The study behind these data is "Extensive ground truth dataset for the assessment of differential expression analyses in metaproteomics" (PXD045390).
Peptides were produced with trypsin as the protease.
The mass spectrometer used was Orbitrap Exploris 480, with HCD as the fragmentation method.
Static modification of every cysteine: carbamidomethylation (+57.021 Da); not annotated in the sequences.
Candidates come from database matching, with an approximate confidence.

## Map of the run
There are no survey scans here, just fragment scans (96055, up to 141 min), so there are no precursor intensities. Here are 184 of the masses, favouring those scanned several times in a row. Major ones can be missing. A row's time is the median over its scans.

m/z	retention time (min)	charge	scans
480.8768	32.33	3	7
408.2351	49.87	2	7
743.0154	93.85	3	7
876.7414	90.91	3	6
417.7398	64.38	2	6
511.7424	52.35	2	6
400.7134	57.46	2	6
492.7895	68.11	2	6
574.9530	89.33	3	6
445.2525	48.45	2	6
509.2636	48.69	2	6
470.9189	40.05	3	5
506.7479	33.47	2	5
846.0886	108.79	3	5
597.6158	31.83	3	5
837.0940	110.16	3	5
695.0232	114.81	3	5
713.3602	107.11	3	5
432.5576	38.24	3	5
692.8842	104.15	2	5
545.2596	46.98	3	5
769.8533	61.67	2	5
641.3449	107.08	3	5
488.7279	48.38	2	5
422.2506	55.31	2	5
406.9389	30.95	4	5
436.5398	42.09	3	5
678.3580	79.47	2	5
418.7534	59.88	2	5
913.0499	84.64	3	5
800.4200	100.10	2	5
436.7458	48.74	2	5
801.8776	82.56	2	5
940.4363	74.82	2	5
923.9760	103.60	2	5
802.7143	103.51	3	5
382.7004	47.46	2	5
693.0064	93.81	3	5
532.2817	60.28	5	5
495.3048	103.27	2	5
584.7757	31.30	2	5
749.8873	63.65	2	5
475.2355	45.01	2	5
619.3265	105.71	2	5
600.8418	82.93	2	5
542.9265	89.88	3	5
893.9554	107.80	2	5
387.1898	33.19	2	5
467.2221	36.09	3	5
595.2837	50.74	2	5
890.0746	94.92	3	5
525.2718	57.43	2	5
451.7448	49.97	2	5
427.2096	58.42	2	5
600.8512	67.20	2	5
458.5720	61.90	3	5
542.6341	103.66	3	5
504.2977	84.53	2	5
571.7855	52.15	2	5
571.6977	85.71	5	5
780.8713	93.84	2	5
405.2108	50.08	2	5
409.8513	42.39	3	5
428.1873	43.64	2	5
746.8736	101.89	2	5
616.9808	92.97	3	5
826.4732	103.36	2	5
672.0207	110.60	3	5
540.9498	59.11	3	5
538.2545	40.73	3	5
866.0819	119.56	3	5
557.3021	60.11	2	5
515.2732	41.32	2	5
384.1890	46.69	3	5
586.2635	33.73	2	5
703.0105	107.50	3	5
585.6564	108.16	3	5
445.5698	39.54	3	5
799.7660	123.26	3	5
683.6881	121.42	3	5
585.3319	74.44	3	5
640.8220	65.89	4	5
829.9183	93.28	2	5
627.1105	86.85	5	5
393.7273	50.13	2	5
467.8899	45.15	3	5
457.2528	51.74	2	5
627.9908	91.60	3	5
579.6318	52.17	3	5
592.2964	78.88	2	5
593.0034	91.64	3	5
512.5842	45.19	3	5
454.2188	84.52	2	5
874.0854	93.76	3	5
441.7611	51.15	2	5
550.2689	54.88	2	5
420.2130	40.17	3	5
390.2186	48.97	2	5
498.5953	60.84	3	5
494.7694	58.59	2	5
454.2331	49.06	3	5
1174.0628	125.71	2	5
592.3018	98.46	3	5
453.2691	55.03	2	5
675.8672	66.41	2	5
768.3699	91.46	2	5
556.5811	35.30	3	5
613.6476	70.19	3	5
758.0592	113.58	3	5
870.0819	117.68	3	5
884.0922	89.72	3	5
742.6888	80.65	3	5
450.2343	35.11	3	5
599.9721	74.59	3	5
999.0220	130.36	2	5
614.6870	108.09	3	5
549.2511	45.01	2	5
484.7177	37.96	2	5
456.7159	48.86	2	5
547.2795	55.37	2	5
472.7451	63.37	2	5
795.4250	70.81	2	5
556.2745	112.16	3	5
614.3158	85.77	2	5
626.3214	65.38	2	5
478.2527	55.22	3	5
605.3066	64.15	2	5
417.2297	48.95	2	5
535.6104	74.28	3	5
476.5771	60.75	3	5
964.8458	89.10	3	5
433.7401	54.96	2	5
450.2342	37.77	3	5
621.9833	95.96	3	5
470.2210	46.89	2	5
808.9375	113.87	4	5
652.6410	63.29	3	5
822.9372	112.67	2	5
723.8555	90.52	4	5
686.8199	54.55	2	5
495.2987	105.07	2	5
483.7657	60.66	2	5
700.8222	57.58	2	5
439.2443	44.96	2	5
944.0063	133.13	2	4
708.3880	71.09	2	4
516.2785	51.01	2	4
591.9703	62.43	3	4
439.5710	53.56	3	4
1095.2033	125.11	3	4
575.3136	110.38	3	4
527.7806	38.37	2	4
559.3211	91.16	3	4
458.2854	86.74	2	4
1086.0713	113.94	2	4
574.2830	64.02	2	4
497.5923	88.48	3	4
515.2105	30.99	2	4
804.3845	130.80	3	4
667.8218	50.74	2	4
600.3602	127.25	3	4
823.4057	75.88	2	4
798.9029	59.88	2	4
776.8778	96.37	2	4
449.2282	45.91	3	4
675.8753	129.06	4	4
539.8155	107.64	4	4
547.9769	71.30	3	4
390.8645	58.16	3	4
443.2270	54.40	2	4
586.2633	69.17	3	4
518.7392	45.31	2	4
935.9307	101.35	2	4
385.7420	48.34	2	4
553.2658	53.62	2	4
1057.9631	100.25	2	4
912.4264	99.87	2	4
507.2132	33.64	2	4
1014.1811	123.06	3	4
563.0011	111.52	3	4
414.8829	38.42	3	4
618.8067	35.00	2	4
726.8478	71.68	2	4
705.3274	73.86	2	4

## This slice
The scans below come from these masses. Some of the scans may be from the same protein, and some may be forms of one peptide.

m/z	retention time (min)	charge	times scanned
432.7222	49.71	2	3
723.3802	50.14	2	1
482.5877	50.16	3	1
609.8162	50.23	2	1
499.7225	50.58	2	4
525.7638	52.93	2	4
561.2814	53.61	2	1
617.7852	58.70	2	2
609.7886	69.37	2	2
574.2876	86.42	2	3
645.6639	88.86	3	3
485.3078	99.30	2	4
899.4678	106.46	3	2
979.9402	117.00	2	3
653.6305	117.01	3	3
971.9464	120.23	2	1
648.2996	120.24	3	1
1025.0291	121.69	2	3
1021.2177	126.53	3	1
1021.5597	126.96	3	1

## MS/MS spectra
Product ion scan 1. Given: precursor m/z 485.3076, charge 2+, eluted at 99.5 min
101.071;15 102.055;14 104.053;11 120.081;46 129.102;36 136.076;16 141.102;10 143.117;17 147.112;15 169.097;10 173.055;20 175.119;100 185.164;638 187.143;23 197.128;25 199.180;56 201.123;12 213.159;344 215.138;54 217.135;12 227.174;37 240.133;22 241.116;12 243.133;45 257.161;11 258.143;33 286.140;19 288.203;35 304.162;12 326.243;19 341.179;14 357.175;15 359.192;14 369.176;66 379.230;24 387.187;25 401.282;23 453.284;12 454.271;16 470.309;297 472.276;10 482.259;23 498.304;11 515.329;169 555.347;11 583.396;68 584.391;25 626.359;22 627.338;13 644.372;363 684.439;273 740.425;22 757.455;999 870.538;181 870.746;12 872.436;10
Possible peptides:
#1 VLLENLLR (very strong, 98%)
Protein: Aconitate hydratase (acnA, Q1MAL8, Rhizobium johnstonii)
Peaks accounted for:
- 175.12: y1
- 288.20: y2
- 401.28: y3
- 515.33: y4
- 644.37: y5
- 757.46: y6
- 379.23: y6++
- 870.54: y7
- 213.16: b2
- 326.24: b3
- 498.30: y4-NH3
- 626.36: y5-H2O
- 627.34: y5-NH3
- 740.43: y6-NH3
- 185.16: a2
- 199.18: internal LL-CO
- 215.14: internal LE-CO
- 227.17: internal LL
- 243.13: internal LE
- 357.18: internal LEN
- 102.06: Imm-E
Looks chimeric with: DGITIPVVR/2 at m/z 485.29, with b2 173.06, b3 286.14, b4 387.19, y4 470.31, y6 684.44

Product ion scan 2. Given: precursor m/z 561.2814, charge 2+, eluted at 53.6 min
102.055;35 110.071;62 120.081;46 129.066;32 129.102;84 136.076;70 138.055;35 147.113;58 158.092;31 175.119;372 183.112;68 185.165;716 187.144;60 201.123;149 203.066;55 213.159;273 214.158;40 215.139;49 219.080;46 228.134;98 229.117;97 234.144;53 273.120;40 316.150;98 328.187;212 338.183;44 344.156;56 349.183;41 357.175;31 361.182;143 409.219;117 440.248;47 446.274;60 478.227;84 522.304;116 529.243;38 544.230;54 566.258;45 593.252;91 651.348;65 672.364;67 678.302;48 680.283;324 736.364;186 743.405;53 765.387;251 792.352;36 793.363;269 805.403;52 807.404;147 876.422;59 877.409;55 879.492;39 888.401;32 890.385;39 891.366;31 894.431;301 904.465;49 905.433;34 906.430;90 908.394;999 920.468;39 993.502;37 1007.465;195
Possible peptides:
#1 GAVENEIAYR (very strong, 99%)
Protein: Aconitate hydratase (acnA, Q1MAL8, Rhizobium johnstonii)
Peaks accounted for:
- 175.12: y1
- 338.18: y2
- 409.22: y3
- 522.30: y4
- 651.35: y5
- 765.39: y6
- 894.43: y7
- 993.50: y8
- 129.07: b2
- 228.13: b3
- 357.18: b4
- 158.09: y1-NH3
- 876.42: y7-H2O
- 877.41: y7-NH3
- 102.06: Imm-E
- 136.08: Imm-Y

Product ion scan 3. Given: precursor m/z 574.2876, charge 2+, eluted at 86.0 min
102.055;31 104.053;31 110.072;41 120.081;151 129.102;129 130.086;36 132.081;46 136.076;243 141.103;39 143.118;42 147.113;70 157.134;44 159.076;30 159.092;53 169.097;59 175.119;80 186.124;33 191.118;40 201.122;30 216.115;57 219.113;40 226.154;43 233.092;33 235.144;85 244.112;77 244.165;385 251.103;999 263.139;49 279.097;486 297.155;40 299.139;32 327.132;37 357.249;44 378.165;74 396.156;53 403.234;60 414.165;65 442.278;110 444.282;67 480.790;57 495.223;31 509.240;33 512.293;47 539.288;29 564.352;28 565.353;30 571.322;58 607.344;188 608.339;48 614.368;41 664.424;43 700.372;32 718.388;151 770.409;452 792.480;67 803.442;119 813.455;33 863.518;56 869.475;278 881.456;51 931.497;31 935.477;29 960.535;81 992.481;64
Possible peptides:
#1 DYVYYSLPK (very strong, 99%)
Protein: Aconitate hydratase (acnA, Q1MAL8, Rhizobium johnstonii)
Peaks accounted for:
- 147.11: y1
- 244.17: y2
- 357.25: y3
- 444.28: y4
- 607.34: y5
- 770.41: y6
- 869.48: y7
- 279.10: b2
- 378.17: b3
- 129.10: y1-H2O
- 130.09: y1-NH3
- 226.15: y2-H2O
- 251.10: a2
- 201.12: internal SL
- 235.14: internal YV-CO
- 263.14: internal YV
- 299.14: internal YY-CO
- 327.13: internal YY
- 396.16: internal YYS-H2O
- 414.17: internal YYS
- 136.08: Imm-Y

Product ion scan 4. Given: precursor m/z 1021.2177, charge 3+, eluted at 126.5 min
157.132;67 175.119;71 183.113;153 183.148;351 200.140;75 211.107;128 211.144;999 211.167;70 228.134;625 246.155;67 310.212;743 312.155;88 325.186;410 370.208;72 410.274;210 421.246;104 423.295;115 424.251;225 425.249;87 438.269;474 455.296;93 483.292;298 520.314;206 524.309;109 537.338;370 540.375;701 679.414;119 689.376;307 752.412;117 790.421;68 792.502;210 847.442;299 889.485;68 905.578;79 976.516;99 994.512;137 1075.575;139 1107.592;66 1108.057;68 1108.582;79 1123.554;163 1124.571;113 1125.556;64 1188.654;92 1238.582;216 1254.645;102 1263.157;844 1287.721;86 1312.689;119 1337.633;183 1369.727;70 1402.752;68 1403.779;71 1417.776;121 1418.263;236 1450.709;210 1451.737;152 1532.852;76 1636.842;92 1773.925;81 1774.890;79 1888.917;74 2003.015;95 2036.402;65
Possible peptides:
#1 INPLVPVDLVIDHSVIVDEFGTPQAFAR (very strong, 99%)
Protein: Aconitate hydratase (acnA, Q1MAL8, Rhizobium johnstonii)
Peaks accounted for:
- 175.12: y1
- 246.16: y2
- 689.38: y6
- 790.42: y7
- 847.44: y8
- 994.51: y9
- 1123.55: y10
- 1238.58: y11
- 1337.63: y12
- 1636.84: y15
- 1888.92: y17
- 1107.59: y20++
- 1263.16: y23++
- 1312.69: y24++
- 1417.78: y26++
- 228.13: b2
- 325.19: b3
- 438.27: b4
- 537.34: b5
- 1254.65: y23-NH3++
- 211.11: b2-NH3
- 421.25: b4-NH3
- 520.31: b5-NH3
- 200.14: a2
- 410.27: a4
- 183.15: internal PL-CO
- 211.14: internal PL
- 310.21: internal PLV
- 312.16: internal PVD
- 524.31: internal PVDLV

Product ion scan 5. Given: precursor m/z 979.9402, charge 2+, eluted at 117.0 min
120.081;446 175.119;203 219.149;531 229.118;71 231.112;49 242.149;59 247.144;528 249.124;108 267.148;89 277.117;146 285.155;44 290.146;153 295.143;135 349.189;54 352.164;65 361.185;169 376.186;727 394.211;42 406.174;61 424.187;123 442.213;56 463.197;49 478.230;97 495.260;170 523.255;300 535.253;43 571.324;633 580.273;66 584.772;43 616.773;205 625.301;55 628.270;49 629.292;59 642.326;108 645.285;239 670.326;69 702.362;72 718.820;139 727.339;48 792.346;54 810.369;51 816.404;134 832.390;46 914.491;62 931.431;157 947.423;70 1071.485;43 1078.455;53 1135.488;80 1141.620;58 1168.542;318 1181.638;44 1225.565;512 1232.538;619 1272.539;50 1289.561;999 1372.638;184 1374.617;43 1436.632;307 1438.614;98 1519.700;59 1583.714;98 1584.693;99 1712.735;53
Possible peptides:
#1 FVEFFGPGM[Oxidation]DNMPLADR (very strong, 99%)
Protein: Aconitate hydratase (acnA, Q1MAL8, Rhizobium johnstonii)
Peaks accounted for:
- 175.12: y1
- 290.15: y2
- 361.19: y3
- 571.32: y5
- 702.36: y6
- 816.40: y7
- 931.43: y8
- 1078.46: y9
- 1135.49: y10
- 1232.54: y11
- 616.77: y11++
- 1289.56: y12
- 645.29: y12++
- 1436.63: y13
- 718.82: y13++
- 1583.71: y14
- 792.35: y14++
- 1712.74: y15
- 247.14: b2
- 376.19: b3
- 523.26: b4
- 670.33: b5
- 727.34: b6
- 1071.49: y10-CH4SO
- 1168.54: y11-CH4SO
- 584.77: y11-CH4SO++
- 1225.57: y12-CH4SO
- 1272.54: y12-NH3
- 1372.64: y13-CH4SO
- 1519.70: y14-CH4SO
- 219.15: a2
- 495.26: a4
- 642.33: a5
- 229.12: internal VE
- 249.12: internal EF-CO
- 267.15: internal FF-CO
- 277.12: internal EF
- 295.14: internal FF
- 352.16: internal FFG
- 406.17: internal EFF-H2O
- 424.19: internal EFF
- 120.08: Imm-F

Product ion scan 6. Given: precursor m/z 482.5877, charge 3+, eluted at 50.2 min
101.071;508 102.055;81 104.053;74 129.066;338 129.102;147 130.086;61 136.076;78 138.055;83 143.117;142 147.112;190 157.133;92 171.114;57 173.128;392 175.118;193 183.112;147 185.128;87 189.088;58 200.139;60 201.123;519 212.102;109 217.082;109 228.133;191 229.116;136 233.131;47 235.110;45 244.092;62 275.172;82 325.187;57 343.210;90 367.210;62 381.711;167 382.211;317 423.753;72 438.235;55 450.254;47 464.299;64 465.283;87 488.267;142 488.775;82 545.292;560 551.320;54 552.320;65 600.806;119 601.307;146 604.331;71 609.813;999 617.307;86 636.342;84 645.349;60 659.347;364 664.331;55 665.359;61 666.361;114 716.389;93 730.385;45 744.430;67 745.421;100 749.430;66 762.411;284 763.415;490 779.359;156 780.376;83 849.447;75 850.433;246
Compared with scan 2, this peptide measures about 324.19 Da heavier. Recurring here: that scan's b2, b3 and y1.
Possible peptides:
#1 GAVENEIAYRPAR (very strong, 99%)
Protein: Aconitate hydratase (acnA, Q1MAL8, Rhizobium johnstonii)
Peaks accounted for:
- 175.12: y1
- 343.21: y3
- 367.21: y6++
- 423.75: y7++
- 488.27: y8++
- 545.29: y9++
- 609.81: y10++
- 659.35: y11++
- 129.07: b2
- 228.13: b3
- 600.81: b11++
- 645.35: y5-NH3
- 716.39: y6-NH3
- 601.31: y10-NH3++
- 101.07: a2
- 200.14: a3
- 143.12: internal AV-CO
- 157.13: internal IA-CO
- 171.11: internal AV
- 185.13: internal IA
- 229.12: internal VE
- 244.09: internal EN
- 102.06: Imm-E
- 136.08: Imm-Y
Looks chimeric with: ISPNIYQK/2 at m/z 481.77, with y1 147.11, b2 201.12, y2 275.17, y3 438.24, y4 551.32, y5 665.36, y6 762.41, y7 849.45

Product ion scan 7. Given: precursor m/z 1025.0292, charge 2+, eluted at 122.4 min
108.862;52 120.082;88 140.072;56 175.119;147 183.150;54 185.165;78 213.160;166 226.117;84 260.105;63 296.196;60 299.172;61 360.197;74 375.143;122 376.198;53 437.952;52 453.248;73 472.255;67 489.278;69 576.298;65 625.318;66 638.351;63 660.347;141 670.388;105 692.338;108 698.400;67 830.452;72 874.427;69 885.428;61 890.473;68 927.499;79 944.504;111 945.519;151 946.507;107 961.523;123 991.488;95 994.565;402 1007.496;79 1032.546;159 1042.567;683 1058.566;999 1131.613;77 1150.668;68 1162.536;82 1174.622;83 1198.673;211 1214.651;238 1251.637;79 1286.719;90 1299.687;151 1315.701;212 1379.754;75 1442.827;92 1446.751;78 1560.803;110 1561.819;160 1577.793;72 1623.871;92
Possible peptides:
#1 VLMQDFTGVPAVVDLAAM[Oxidation]R (very strong, 99%)
Protein: Aconitate hydratase (acnA, Q1MAL8, Rhizobium johnstonii)
Peaks accounted for:
- 175.12: y1
- 692.34: y6
- 890.47: y8
- 961.52: y9
- 1058.57: y10
- 1214.65: y12
- 1315.70: y13
- 1577.79: y15
- 213.16: b2
- 472.26: b4
- 991.49: b9
- 994.57: y10-CH4SO
- 185.17: a2
- 120.08: Imm-F

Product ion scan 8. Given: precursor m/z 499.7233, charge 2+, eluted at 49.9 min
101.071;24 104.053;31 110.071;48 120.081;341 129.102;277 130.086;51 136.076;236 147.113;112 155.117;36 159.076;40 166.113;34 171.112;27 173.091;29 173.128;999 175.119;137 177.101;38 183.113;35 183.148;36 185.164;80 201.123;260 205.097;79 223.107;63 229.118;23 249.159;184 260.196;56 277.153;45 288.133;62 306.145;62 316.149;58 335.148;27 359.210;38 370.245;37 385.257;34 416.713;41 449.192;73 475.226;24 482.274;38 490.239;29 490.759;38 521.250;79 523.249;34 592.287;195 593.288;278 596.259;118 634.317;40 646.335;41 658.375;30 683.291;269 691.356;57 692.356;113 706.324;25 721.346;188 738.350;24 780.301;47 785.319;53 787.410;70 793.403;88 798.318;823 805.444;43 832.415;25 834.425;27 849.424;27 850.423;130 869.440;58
Possible peptides:
#1 SLDSFNCR (very strong, 99%)
Protein: Aconitate hydratase (acnA, Q1MAL8, Rhizobium johnstonii)
Peaks accounted for:
- 175.12: y1
- 335.15: y2
- 449.19: y3
- 596.26: y4
- 683.29: y5
- 798.32: y6
- 201.12: b2
- 316.15: b3
- 780.30: y6-H2O
- 183.11: b2-H2O
- 173.13: a2
- 229.12: internal LD
- 120.08: Imm-F
Looks chimeric with: FGTVASQMR/2 at m/z 498.75, with b2 205.10, b3 306.15, y4 521.25, y5 592.29, y6 691.36, y8 849.42

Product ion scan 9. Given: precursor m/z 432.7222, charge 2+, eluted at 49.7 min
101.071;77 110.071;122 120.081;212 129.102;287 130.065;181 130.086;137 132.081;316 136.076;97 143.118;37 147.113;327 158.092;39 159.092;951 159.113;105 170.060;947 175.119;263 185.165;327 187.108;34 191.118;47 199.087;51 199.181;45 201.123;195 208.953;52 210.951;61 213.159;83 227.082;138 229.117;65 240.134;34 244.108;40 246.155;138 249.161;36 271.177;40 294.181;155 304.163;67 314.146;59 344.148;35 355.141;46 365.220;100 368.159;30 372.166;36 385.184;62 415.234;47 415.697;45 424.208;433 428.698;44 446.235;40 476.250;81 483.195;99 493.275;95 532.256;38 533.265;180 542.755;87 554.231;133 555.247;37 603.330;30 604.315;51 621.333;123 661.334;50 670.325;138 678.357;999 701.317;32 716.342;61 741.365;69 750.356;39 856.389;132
Possible peptides:
#1 WGQQAFK (very strong, 99%)
Protein: Aconitate hydratase (acnA, Q1MAL8, Rhizobium johnstonii)
Peaks accounted for:
- 147.11: y1
- 294.18: y2
- 365.22: y3
- 493.28: y4
- 621.33: y5
- 678.36: y6
- 244.11: b2
- 372.17: b3
- 129.10: y1-H2O
- 130.09: y1-NH3
- 476.25: y4-NH3
- 661.33: y6-NH3
- 355.14: b3-NH3
- 483.20: b4-NH3
- 554.23: b5-NH3
- 424.21: precursor-NH3++
- 314.15: internal GQQ
- 385.18: internal GQQA
- 101.07: Imm-Q
- 120.08: Imm-F
- 159.09: Imm-W
Looks chimeric with: LVDIDAHSAEAR/3 at m/z 432.89, with y1 175.12, b2 213.16, y2 246.16, y4 446.24, y5 533.27, y6 670.33, y7 741.37, y8 856.39

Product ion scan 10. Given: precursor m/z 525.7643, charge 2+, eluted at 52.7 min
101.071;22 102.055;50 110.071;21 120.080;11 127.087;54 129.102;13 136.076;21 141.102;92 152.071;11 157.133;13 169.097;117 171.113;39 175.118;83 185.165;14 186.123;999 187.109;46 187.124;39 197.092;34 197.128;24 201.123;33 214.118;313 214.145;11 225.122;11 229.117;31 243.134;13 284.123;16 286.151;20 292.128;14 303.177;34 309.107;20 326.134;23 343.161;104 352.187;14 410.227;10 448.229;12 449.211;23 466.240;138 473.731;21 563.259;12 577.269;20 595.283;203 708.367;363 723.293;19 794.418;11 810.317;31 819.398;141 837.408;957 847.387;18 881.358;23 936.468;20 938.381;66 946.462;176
Possible peptides:
#1 NVELEYQR (very strong, 99%)
Protein: Aconitate hydratase (acnA, Q1MAL8, Rhizobium johnstonii)
Peaks accounted for:
- 175.12: y1
- 303.18: y2
- 466.24: y3
- 595.28: y4
- 708.37: y5
- 837.41: y6
- 936.47: y7
- 214.12: b2
- 343.16: b3
- 286.15: y2-NH3
- 449.21: y3-NH3
- 577.27: y4-H2O
- 819.40: y6-H2O
- 197.09: b2-NH3
- 326.13: b3-NH3
- 186.12: a2
- 201.12: internal VE-CO
- 225.12: internal EL-H2O
- 229.12: internal VE
- 243.13: internal EL
- 292.13: internal YQ
- 101.07: Imm-Q
- 102.06: Imm-E
- 136.08: Imm-Y
- 187.12: a2 isotope
Looks chimeric with: LGASCDWSR/2 at m/z 526.24, with b2 171.11, y3 448.23, y4 563.26, y6 810.32, y7 881.36, y8 938.38

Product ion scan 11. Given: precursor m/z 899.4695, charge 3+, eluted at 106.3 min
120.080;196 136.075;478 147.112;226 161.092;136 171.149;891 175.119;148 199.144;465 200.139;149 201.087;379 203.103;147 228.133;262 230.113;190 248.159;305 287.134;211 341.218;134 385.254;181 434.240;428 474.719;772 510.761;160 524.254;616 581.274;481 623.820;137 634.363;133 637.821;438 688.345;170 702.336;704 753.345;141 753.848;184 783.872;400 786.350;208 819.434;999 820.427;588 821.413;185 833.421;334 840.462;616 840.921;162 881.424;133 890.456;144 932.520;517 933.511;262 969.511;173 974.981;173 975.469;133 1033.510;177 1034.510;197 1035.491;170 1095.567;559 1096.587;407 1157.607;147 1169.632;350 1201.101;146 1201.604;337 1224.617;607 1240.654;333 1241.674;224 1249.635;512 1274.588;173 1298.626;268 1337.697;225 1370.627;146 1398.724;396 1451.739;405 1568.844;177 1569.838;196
Possible peptides:
#1 VVPPGTGICHQVNLEYLGQTVWTK (very strong, 99%)
Protein: Aconitate hydratase (acnA, Q1MAL8, Rhizobium johnstonii)
Peaks accounted for:
- 147.11: y1
- 248.16: y2
- 434.24: y3
- 634.36: y5
- 819.43: y7
- 932.52: y8
- 1095.57: y9
- 1224.62: y10
- 1337.70: y11
- 1451.74: y12
- 1201.10: y21++
- 1249.64: y22++
- 833.42: y22+++
- 199.14: b2
- 171.15: a2
- 136.08: Imm-Y
- 1201.60: y21++ isotope
Looks chimeric with: TQGLGTASLEPATWPIR/2 at m/z 899.48, with y1 175.12, b2 230.11, b3 287.13, y3 385.25, y8 969.51, y10 1169.63, y15 1568.84

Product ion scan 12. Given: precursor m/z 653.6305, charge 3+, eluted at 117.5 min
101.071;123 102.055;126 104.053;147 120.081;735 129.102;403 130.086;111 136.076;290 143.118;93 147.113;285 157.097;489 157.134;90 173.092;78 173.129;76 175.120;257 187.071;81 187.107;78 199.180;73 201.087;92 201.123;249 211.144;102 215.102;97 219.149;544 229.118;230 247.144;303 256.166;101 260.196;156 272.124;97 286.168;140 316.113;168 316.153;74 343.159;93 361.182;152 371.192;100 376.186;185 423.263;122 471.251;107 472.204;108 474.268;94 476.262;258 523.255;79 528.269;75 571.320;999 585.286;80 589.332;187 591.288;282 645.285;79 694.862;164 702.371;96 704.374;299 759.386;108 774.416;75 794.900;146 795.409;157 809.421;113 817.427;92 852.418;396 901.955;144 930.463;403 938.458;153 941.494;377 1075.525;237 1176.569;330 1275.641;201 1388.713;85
Same neutral mass as scan 5, in a different charge state and at about the same time. Shared peaks include that scan's b2, b3, b4, y1, y3, y5 and y12++.
Possible peptides:
#1 FVEFFGPGM[Oxidation]DNMPLADR (strong, 85%)
#2 FVEFFGPGMDNM[Oxidation]PLADR (very weak, 10%)
The peaks do not settle the modification site.
Protein: Aconitate hydratase (acnA, Q1MAL8, Rhizobium johnstonii)
Fragments explained for the leading candidate:
- 175.12: y1
- 361.18: y3
- 474.27: y4
- 571.32: y5
- 286.17: y5++
- 645.29: y12++
- 247.14: b2
- 376.19: b3
- 523.26: b4
- 219.15: a2
- 102.06: Imm-E
- 104.05: Imm-M
- 120.08: Imm-F
Looks chimeric with: VGVDAEIVTHEWAEYLK/3 at m/z 653.67, with y1 147.11, b2 157.10, b3 256.17, y2 260.20, b4 371.19, y3 423.26, y6 809.42, y7 938.46, y8 1075.53, y9 1176.57, y10 1275.64, y11 1388.71

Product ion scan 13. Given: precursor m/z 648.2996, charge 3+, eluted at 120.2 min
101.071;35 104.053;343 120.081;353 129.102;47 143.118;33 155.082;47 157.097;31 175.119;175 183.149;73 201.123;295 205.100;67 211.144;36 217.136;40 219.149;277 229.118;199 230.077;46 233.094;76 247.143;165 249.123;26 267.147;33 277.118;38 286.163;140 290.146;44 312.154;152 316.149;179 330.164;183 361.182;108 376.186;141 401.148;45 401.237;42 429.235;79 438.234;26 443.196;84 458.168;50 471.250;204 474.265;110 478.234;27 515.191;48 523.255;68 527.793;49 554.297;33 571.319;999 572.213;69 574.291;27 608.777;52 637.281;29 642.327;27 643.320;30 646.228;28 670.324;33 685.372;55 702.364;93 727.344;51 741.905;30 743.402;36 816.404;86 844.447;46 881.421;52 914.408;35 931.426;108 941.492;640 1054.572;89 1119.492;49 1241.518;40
Relative to scan 5, the neutral mass is about 15.99 Da lighter. Shared peaks include that scan's b6, y1, y2, y3, y5, y6, y7 and y8. Shifted by that mass, divided by the ion's charge: that scan's y10 to 1119.49, y11++ to 608.78, y12++ to 637.28.
Possible peptides:
#1 FVEFFGPGMDNMPLADR (very strong, 99%)
Protein: Aconitate hydratase (acnA, Q1MAL8, Rhizobium johnstonii)
Peaks accounted for:
- 175.12: y1
- 290.15: y2
- 361.18: y3
- 474.27: y4
- 571.32: y5
- 286.16: y5++
- 702.36: y6
- 816.40: y7
- 931.43: y8
- 1119.49: y10
- 608.78: y11++
- 637.28: y12++
- 247.14: b2
- 376.19: b3
- 523.26: b4
- 670.32: b5
- 727.34: b6
- 881.42: b8
- 1241.52: b11
- 554.30: y5-NH3
- 914.41: y8-NH3
- 219.15: a2
- 642.33: a5
- 155.08: internal GP
- 183.15: internal PL-CO
- 211.14: internal PL
- 230.08: internal DN
- 249.12: internal EF-CO
- 277.12: internal EF
- 401.15: internal PGMD
- 458.17: internal DNMP
- 515.19: internal PGMDN
- 646.23: internal PGMDNM
- 104.05: Imm-M
- 120.08: Imm-F
Looks chimeric with: DLTMLSDILPTGFHGAVR/3 at m/z 648.34, with b2 229.12, b3 330.16, b5 574.29, y8 844.45, y9 941.49, y10 1054.57

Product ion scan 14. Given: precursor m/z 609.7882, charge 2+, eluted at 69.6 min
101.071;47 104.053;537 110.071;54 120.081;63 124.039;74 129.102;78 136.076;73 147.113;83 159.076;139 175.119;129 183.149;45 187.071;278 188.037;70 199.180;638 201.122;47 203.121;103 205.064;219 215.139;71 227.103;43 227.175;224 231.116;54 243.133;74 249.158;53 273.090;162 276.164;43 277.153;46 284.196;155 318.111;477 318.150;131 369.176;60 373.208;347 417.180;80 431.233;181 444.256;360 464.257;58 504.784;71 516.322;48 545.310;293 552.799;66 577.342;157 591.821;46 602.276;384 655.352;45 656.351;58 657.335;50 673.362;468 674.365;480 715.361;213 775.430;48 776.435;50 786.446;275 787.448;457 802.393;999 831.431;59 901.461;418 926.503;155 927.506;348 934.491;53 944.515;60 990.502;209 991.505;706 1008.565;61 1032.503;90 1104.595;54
Possible peptides:
#1 DAMVSLGGDPEK (very strong, 99%)
Protein: Aconitate hydratase (acnA, Q1MAL8, Rhizobium johnstonii)
Peaks accounted for:
- 147.11: y1
- 373.21: y3
- 602.28: y6
- 715.36: y7
- 802.39: y8
- 901.46: y9
- 1032.50: y10
- 187.07: b2
- 318.11: b3
- 417.18: b4
- 129.10: y1-H2O
- 159.08: a2
- 318.15: internal MVS
- 104.05: Imm-M
Looks chimeric with: LLGM[Oxidation]IQTPATR/2 at m/z 608.84, with y1 175.12, b2 227.18, y2 276.16, b3 284.20, b4 431.23, y4 444.26, y6 673.36, y7 786.45, y9 990.50

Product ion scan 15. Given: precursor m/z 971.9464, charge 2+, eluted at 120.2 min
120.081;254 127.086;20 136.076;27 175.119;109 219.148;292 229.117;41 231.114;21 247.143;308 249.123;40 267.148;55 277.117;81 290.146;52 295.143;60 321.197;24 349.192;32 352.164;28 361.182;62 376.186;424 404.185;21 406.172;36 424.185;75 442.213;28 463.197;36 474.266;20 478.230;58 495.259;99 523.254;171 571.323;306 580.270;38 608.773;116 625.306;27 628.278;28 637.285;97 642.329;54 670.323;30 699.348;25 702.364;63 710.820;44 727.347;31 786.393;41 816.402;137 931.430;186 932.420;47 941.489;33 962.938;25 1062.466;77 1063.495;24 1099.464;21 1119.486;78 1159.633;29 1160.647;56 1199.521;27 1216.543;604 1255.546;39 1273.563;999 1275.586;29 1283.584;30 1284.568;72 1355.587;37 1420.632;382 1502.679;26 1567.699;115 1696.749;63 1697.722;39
The same neutral mass as scan 13, at another charge and at about the same time. Recurring here: that scan's y4, y5, y6, y7, y8, y10, y11++ and y12++.
Possible peptides:
#1 FVEFFGPGMDNMPLADR (very strong, 99%)
Protein: Aconitate hydratase (acnA, Q1MAL8, Rhizobium johnstonii)
Peaks accounted for:
- 175.12: y1
- 290.15: y2
- 361.18: y3
- 474.27: y4
- 571.32: y5
- 702.36: y6
- 816.40: y7
- 931.43: y8
- 1062.47: y9
- 1119.49: y10
- 1216.54: y11
- 608.77: y11++
- 1273.56: y12
- 637.29: y12++
- 1420.63: y13
- 710.82: y13++
- 1567.70: y14
- 1696.75: y15
- 247.14: b2
- 376.19: b3
- 523.25: b4
- 670.32: b5
- 727.35: b6
- 1199.52: y11-NH3
- 1255.55: y12-H2O
- 628.28: y12-H2O++
- 219.15: a2
- 495.26: a4
- 642.33: a5
- 699.35: a6
- 962.94: precursor-H2O++
- 229.12: internal VE
- 249.12: internal EF-CO
- 267.15: internal FF-CO
- 277.12: internal EF
- 295.14: internal FF
- 352.16: internal FFG
- 424.19: internal EFF
- 120.08: Imm-F

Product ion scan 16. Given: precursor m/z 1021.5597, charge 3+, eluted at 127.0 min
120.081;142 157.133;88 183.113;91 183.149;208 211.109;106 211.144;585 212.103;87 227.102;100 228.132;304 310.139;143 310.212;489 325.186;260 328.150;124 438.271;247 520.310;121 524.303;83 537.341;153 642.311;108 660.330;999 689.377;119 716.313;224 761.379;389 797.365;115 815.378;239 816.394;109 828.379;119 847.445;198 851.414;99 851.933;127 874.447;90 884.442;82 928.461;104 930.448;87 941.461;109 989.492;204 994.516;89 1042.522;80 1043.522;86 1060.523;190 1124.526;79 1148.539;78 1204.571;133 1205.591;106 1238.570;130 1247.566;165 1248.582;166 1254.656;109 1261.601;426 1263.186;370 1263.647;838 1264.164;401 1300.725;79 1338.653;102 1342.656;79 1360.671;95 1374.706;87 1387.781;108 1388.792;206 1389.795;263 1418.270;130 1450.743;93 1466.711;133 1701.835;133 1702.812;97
Possible peptides:
#1 INPLVPVDLVIDHSVIVDEFGTPQAFAR isolated at M+1 (strong, 90%)
Protein: Aconitate hydratase (acnA, Q1MAL8, Rhizobium johnstonii)
Peaks accounted for:
- 689.38: y6
- 847.45: y8
- 994.52: y9
- 1238.57: y11
- 1450.74: y13
- 228.13: b2
- 325.19: b3
- 438.27: b4
- 537.34: b5
- 660.33: y12-H2O++
- 1042.52: y19-NH3++
- 1254.66: y23-NH3++
- 211.11: b2-NH3
- 520.31: b5-NH3
- 310.21: internal PLV
- 120.08: Imm-F

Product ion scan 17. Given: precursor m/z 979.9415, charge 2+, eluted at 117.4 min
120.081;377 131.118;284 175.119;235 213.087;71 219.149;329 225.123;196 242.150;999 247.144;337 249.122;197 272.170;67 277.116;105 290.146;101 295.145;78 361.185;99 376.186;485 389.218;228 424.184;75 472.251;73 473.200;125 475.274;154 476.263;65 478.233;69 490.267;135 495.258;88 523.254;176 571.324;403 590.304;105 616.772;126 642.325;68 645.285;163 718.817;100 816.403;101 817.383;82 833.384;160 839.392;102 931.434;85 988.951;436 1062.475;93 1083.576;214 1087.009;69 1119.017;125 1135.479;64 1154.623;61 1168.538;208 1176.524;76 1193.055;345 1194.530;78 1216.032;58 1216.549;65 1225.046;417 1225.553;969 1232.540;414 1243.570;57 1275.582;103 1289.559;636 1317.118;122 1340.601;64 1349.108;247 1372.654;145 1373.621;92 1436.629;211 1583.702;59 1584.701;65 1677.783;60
Same neutral mass as scan 12, at another charge and at about the same time. Shared peaks include scan 12's b2, b3, b4, y1, y3, y5 and y12++.
Possible peptides:
#1 FVEFFGPGM[Oxidation]DNMPLADR (very strong, 99%)
Protein: Aconitate hydratase (acnA, Q1MAL8, Rhizobium johnstonii)
Peaks accounted for:
- 175.12: y1
- 290.15: y2
- 361.19: y3
- 571.32: y5
- 816.40: y7
- 931.43: y8
- 1135.48: y10
- 1232.54: y11
- 616.77: y11++
- 1289.56: y12
- 645.29: y12++
- 1436.63: y13
- 718.82: y13++
- 1583.70: y14
- 247.14: b2
- 376.19: b3
- 523.25: b4
- 1168.54: y11-CH4SO
- 219.15: a2
- 495.26: a4
- 424.18: internal EFF
- 120.08: Imm-F
- 1584.70: y14 isotope
Looks chimeric with: IQFTPDLM[Oxidation]PSDILGSEVMDQDDSGRR/3 at m/z 980.12, with b2 242.15, b3 389.22, y4 475.27, b4 490.27, y5 590.30, y7 833.38, y15 1677.78

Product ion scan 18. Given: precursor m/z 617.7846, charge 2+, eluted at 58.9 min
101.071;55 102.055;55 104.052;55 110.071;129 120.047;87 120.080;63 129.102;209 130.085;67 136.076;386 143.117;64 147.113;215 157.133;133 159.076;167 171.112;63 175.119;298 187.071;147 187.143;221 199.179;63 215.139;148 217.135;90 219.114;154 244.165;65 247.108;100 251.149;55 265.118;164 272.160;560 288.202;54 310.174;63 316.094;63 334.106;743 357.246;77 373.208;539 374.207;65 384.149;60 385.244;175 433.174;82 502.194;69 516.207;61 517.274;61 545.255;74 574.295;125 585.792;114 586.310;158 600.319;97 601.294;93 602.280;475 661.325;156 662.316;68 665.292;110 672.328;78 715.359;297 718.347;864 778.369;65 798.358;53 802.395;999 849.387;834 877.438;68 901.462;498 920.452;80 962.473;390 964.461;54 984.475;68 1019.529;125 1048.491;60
Relative to scan 14, this peptide measures about 15.99 Da heavier. The peaks in common include scan 14's b2, y1, y3, y6, y7, y8 and y9. Shifted by that mass: that scan's b3 to 334.11, b4 to 433.17, y10 to 1048.49.
Possible peptides:
#1 DAM[Oxidation]VSLGGDPEK (very strong, 99%)
Protein: Aconitate hydratase (acnA, Q1MAL8, Rhizobium johnstonii)
Peaks accounted for:
- 147.11: y1
- 373.21: y3
- 545.26: y5
- 602.28: y6
- 715.36: y7
- 802.40: y8
- 901.46: y9
- 1048.49: y10
- 187.07: b2
- 334.11: b3
- 433.17: b4
- 129.10: y1-H2O
- 130.09: y1-NH3
- 316.09: b3-H2O
- 502.19: b5-H2O
- 798.36: b9-CH4SO
- 159.08: a2
- 102.06: Imm-E
- 104.05: Imm-M
Looks chimeric with: TGIIMGSGGPSTR/2 at m/z 617.32, with y1 175.12, b3 272.16, b4 385.24, y5 517.27, y6 574.30, y7 661.33, y8 718.35, y9 849.39, y10 962.47

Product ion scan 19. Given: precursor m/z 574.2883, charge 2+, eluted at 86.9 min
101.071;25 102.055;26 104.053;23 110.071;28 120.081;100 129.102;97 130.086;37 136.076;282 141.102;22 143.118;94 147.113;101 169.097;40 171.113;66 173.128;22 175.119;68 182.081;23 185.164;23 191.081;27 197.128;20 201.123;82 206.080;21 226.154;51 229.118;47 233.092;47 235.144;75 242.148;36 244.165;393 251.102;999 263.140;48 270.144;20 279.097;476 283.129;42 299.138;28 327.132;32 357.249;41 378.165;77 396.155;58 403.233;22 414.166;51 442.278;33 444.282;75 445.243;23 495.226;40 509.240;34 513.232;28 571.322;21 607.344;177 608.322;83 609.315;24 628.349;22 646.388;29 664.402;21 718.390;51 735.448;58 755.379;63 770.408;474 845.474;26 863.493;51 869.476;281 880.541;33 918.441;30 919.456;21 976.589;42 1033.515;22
Same precursor as scan 3. Recurring here: scan 3's b3, y1, y2, y3, y4, y5, y6 and y7.
Possible peptides:
#1 DYVYYSLPK (very strong, 99%)
Protein: Aconitate hydratase (acnA, Q1MAL8, Rhizobium johnstonii)
Peaks accounted for:
- 147.11: y1
- 244.17: y2
- 357.25: y3
- 444.28: y4
- 607.34: y5
- 770.41: y6
- 869.48: y7
- 279.10: b2
- 378.17: b3
- 129.10: y1-H2O
- 130.09: y1-NH3
- 226.15: y2-H2O
- 251.10: a2
- 173.13: internal SL-CO
- 201.12: internal SL
- 235.14: internal YV-CO
- 263.14: internal YV
- 299.14: internal YY-CO
- 327.13: internal YY
- 396.16: internal YYS-H2O
- 414.17: internal YYS
- 513.23: internal VYYS
- 136.08: Imm-Y

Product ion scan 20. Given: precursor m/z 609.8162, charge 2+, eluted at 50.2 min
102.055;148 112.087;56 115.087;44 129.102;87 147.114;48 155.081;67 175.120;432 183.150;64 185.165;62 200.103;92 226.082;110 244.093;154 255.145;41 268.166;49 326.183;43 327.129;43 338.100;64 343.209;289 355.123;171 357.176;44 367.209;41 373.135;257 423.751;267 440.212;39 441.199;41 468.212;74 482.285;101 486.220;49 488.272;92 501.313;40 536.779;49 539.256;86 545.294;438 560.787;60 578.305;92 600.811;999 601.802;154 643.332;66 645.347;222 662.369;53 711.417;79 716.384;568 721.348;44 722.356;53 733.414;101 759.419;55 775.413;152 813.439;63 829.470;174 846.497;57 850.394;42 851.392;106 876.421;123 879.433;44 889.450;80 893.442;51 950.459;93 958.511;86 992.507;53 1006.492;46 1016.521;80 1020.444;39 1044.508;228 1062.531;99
Relative to scan 6, this peptide measures about 227.12 Da lighter. The peaks in common include that scan's y1, y3, y6++, y7++, y8++ and y9++.
Possible peptides:
#1 ENEIAYRPAR (very strong, 99%)
Protein: Aconitate hydratase (acnA, Q1MAL8, Rhizobium johnstonii)
Peaks accounted for:
- 175.12: y1
- 343.21: y3
- 662.37: y5
- 733.41: y6
- 367.21: y6++
- 846.50: y7
- 423.75: y7++
- 488.27: y8++
- 545.29: y9++
- 244.09: b2
- 373.14: b3
- 486.22: b4
- 876.42: b7
- 1044.51: b9
- 326.18: y3-NH3
- 482.29: y4-NH3
- 645.35: y5-NH3
- 716.38: y6-NH3
- 829.47: y7-NH3
- 958.51: y8-NH3
- 536.78: y9-NH3++
- 226.08: b2-H2O
- 355.12: b3-H2O
- 468.21: b4-H2O
- 102.06: a1
- 1016.52: a9
- 600.81: precursor-H2O++
- 357.18: internal NEI
- 112.09: Imm-R-NH3

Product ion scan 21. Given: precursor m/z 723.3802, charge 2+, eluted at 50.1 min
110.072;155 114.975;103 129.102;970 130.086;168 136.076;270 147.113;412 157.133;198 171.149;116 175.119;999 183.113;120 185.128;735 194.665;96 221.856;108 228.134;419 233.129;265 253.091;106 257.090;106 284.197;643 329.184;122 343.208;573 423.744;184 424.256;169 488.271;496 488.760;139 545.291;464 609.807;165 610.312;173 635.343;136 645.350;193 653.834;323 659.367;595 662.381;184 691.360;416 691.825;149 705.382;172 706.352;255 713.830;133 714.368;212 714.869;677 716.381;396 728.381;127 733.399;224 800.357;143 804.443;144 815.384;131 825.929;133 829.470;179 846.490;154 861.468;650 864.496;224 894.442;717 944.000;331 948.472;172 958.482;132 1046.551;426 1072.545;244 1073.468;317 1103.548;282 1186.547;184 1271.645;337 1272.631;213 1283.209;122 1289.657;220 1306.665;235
Same neutral mass as scan 6, at another charge and at about the same time. Shared peaks include that scan's b3, y1, y3, y7++, y8++, y9++ and y10++.
Possible peptides:
#1 GAVENEIAYRPAR (very strong, 99%)
Protein: Aconitate hydratase (acnA, Q1MAL8, Rhizobium johnstonii)
Peaks accounted for:
- 175.12: y1
- 343.21: y3
- 662.38: y5
- 733.40: y6
- 846.49: y7
- 423.74: y7++
- 488.27: y8++
- 545.29: y9++
- 609.81: y10++
- 228.13: b3
- 1103.55: b10
- 1271.65: b12
- 645.35: y5-NH3
- 716.38: y6-NH3
- 829.47: y7-NH3
- 1072.55: y9-NH3
- 714.37: precursor-H2O++
- 714.87: precursor-NH3++
- 136.08: Imm-Y
- 610.31: y10++ isotope
Looks chimeric with: IAVVHDKTPYGQGLADETKK/3 at m/z 724.06, with y1 147.11, b2 185.13, b3 284.20, y6 691.36, y7 804.44, y8 861.47, b8 864.50, y10 1046.55, y12 1306.67

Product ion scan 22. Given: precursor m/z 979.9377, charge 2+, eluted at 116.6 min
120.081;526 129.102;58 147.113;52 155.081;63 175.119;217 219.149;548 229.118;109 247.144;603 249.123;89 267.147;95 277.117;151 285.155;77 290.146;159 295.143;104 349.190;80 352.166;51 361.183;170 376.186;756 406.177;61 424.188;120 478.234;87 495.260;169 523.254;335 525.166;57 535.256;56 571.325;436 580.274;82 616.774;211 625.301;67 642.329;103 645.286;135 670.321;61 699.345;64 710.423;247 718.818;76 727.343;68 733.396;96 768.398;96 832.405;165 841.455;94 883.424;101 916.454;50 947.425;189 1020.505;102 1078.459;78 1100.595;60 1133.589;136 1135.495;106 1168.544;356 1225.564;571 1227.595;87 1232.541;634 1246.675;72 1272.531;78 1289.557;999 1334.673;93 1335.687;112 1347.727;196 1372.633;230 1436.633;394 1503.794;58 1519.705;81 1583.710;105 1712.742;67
The same precursor as scan 5 and at about the same time. A modification may sit on another residue here, which would move the fragments between the two sites. Recurring here: scan 5's y11, y11++, y12, y12++, y13, y13++, y14 and y15.
Possible peptides:
#1 FVEFFGPGMDNM[Oxidation]PLADR (very strong, 99%)
Protein: Aconitate hydratase (acnA, Q1MAL8, Rhizobium johnstonii)
Peaks accounted for:
- 175.12: y1
- 290.15: y2
- 361.18: y3
- 571.33: y5
- 832.41: y7
- 947.43: y8
- 1078.46: y9
- 1135.50: y10
- 1232.54: y11
- 616.77: y11++
- 1289.56: y12
- 645.29: y12++
- 1436.63: y13
- 718.82: y13++
- 1583.71: y14
- 1712.74: y15
- 247.14: b2
- 376.19: b3
- 523.25: b4
- 670.32: b5
- 727.34: b6
- 768.40: y7-CH4SO
- 883.42: y8-CH4SO
- 1168.54: y11-CH4SO
- 1225.56: y12-CH4SO
- 1272.53: y12-NH3
- 1372.63: y13-CH4SO
- 1519.71: y14-CH4SO
- 219.15: a2
- 495.26: a4
- 642.33: a5
- 699.35: a6
- 155.08: internal GP
- 229.12: internal VE
- 249.12: internal EF-CO
- 267.15: internal FF-CO
- 277.12: internal EF
- 295.14: internal FF
- 352.17: internal FFG
- 406.18: internal EFF-H2O
- 424.19: internal EFF
- 120.08: Imm-F

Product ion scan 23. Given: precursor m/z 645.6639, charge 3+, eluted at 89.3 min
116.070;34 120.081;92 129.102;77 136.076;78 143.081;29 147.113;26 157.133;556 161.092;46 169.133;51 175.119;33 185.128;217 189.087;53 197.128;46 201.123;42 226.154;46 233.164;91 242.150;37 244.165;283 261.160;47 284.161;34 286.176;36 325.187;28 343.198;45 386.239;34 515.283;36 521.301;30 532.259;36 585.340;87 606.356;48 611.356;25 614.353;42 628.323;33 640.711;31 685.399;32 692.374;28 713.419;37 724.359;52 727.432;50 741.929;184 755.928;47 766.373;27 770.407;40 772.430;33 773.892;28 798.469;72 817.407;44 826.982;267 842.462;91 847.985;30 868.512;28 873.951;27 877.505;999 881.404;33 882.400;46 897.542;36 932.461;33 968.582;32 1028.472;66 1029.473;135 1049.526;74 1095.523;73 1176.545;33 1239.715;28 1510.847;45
Against scan 19, this peptide measures about 787.41 Da heavier. Recurring here: scan 19's y1, y2 and y6.
Possible peptides:
#1 STLSVN[Deamidated]GKDYVYYSLPK (strong, 85%)
Protein: Aconitate hydratase (acnA, Q1MAL8, Rhizobium johnstonii)
Peaks accounted for:
- 147.11: y1
- 244.17: y2
- 770.41: y6
- 724.36: y12++
- 773.89: y13++
- 817.41: y14++
- 873.95: y15++
- 189.09: b2
- 129.10: y1-H2O
- 226.15: y2-H2O
- 284.16: b3-H2O
- 161.09: a2
- 136.08: Imm-Y

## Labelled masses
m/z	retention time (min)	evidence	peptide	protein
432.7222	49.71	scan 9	WGQQAFK	acnA
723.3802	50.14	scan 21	GAVENEIAYRPAR	acnA
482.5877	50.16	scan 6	GAVENEIAYRPAR	acnA
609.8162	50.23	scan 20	ENEIAYRPAR	acnA
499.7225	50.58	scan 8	SLDSFNCR	acnA
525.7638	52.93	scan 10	NVELEYQR	acnA
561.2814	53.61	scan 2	GAVENEIAYR	acnA
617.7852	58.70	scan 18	DAM[Oxidation]VSLGGDPEK	acnA
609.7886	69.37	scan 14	DAMVSLGGDPEK	acnA
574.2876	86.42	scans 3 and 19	DYVYYSLPK	acnA
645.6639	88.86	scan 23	STLSVN[Deamidated]GKDYVYYSLPK	acnA
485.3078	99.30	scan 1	VLLENLLR	acnA
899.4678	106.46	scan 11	VVPPGTGICHQVNLEYLGQTVWTK	acnA
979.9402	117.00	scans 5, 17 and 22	FVEFFGPGMDNM[Oxidation]PLADR	acnA
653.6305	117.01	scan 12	FVEFFGPGM[Oxidation]DNMPLADR (site uncertain)	acnA
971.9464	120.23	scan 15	FVEFFGPGMDNMPLADR	acnA
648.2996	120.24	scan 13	FVEFFGPGMDNMPLADR	acnA
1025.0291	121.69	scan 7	VLMQDFTGVPAVVDLAAM[Oxidation]R	acnA
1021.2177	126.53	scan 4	INPLVPVDLVIDHSVIVDEFGTPQAFAR	acnA
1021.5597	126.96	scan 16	INPLVPVDLVIDHSVIVDEFGTPQAFAR isolated at M+1	acnA

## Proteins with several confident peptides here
- Scans 1, 2, 3, 4, 5, 6, 7, 8, 9, 10, 11, 12, 13, 14, 15, 16, 17, 18, 19, 20, 21, 22 and 23: 14 peptides of Aconitate hydratase (acnA, Q1MAL8, Rhizobium johnstonii). These scans cover residues 4-28, 46-53, 76-155, 165-171, 175-198 and 287-303 of its 896 residues.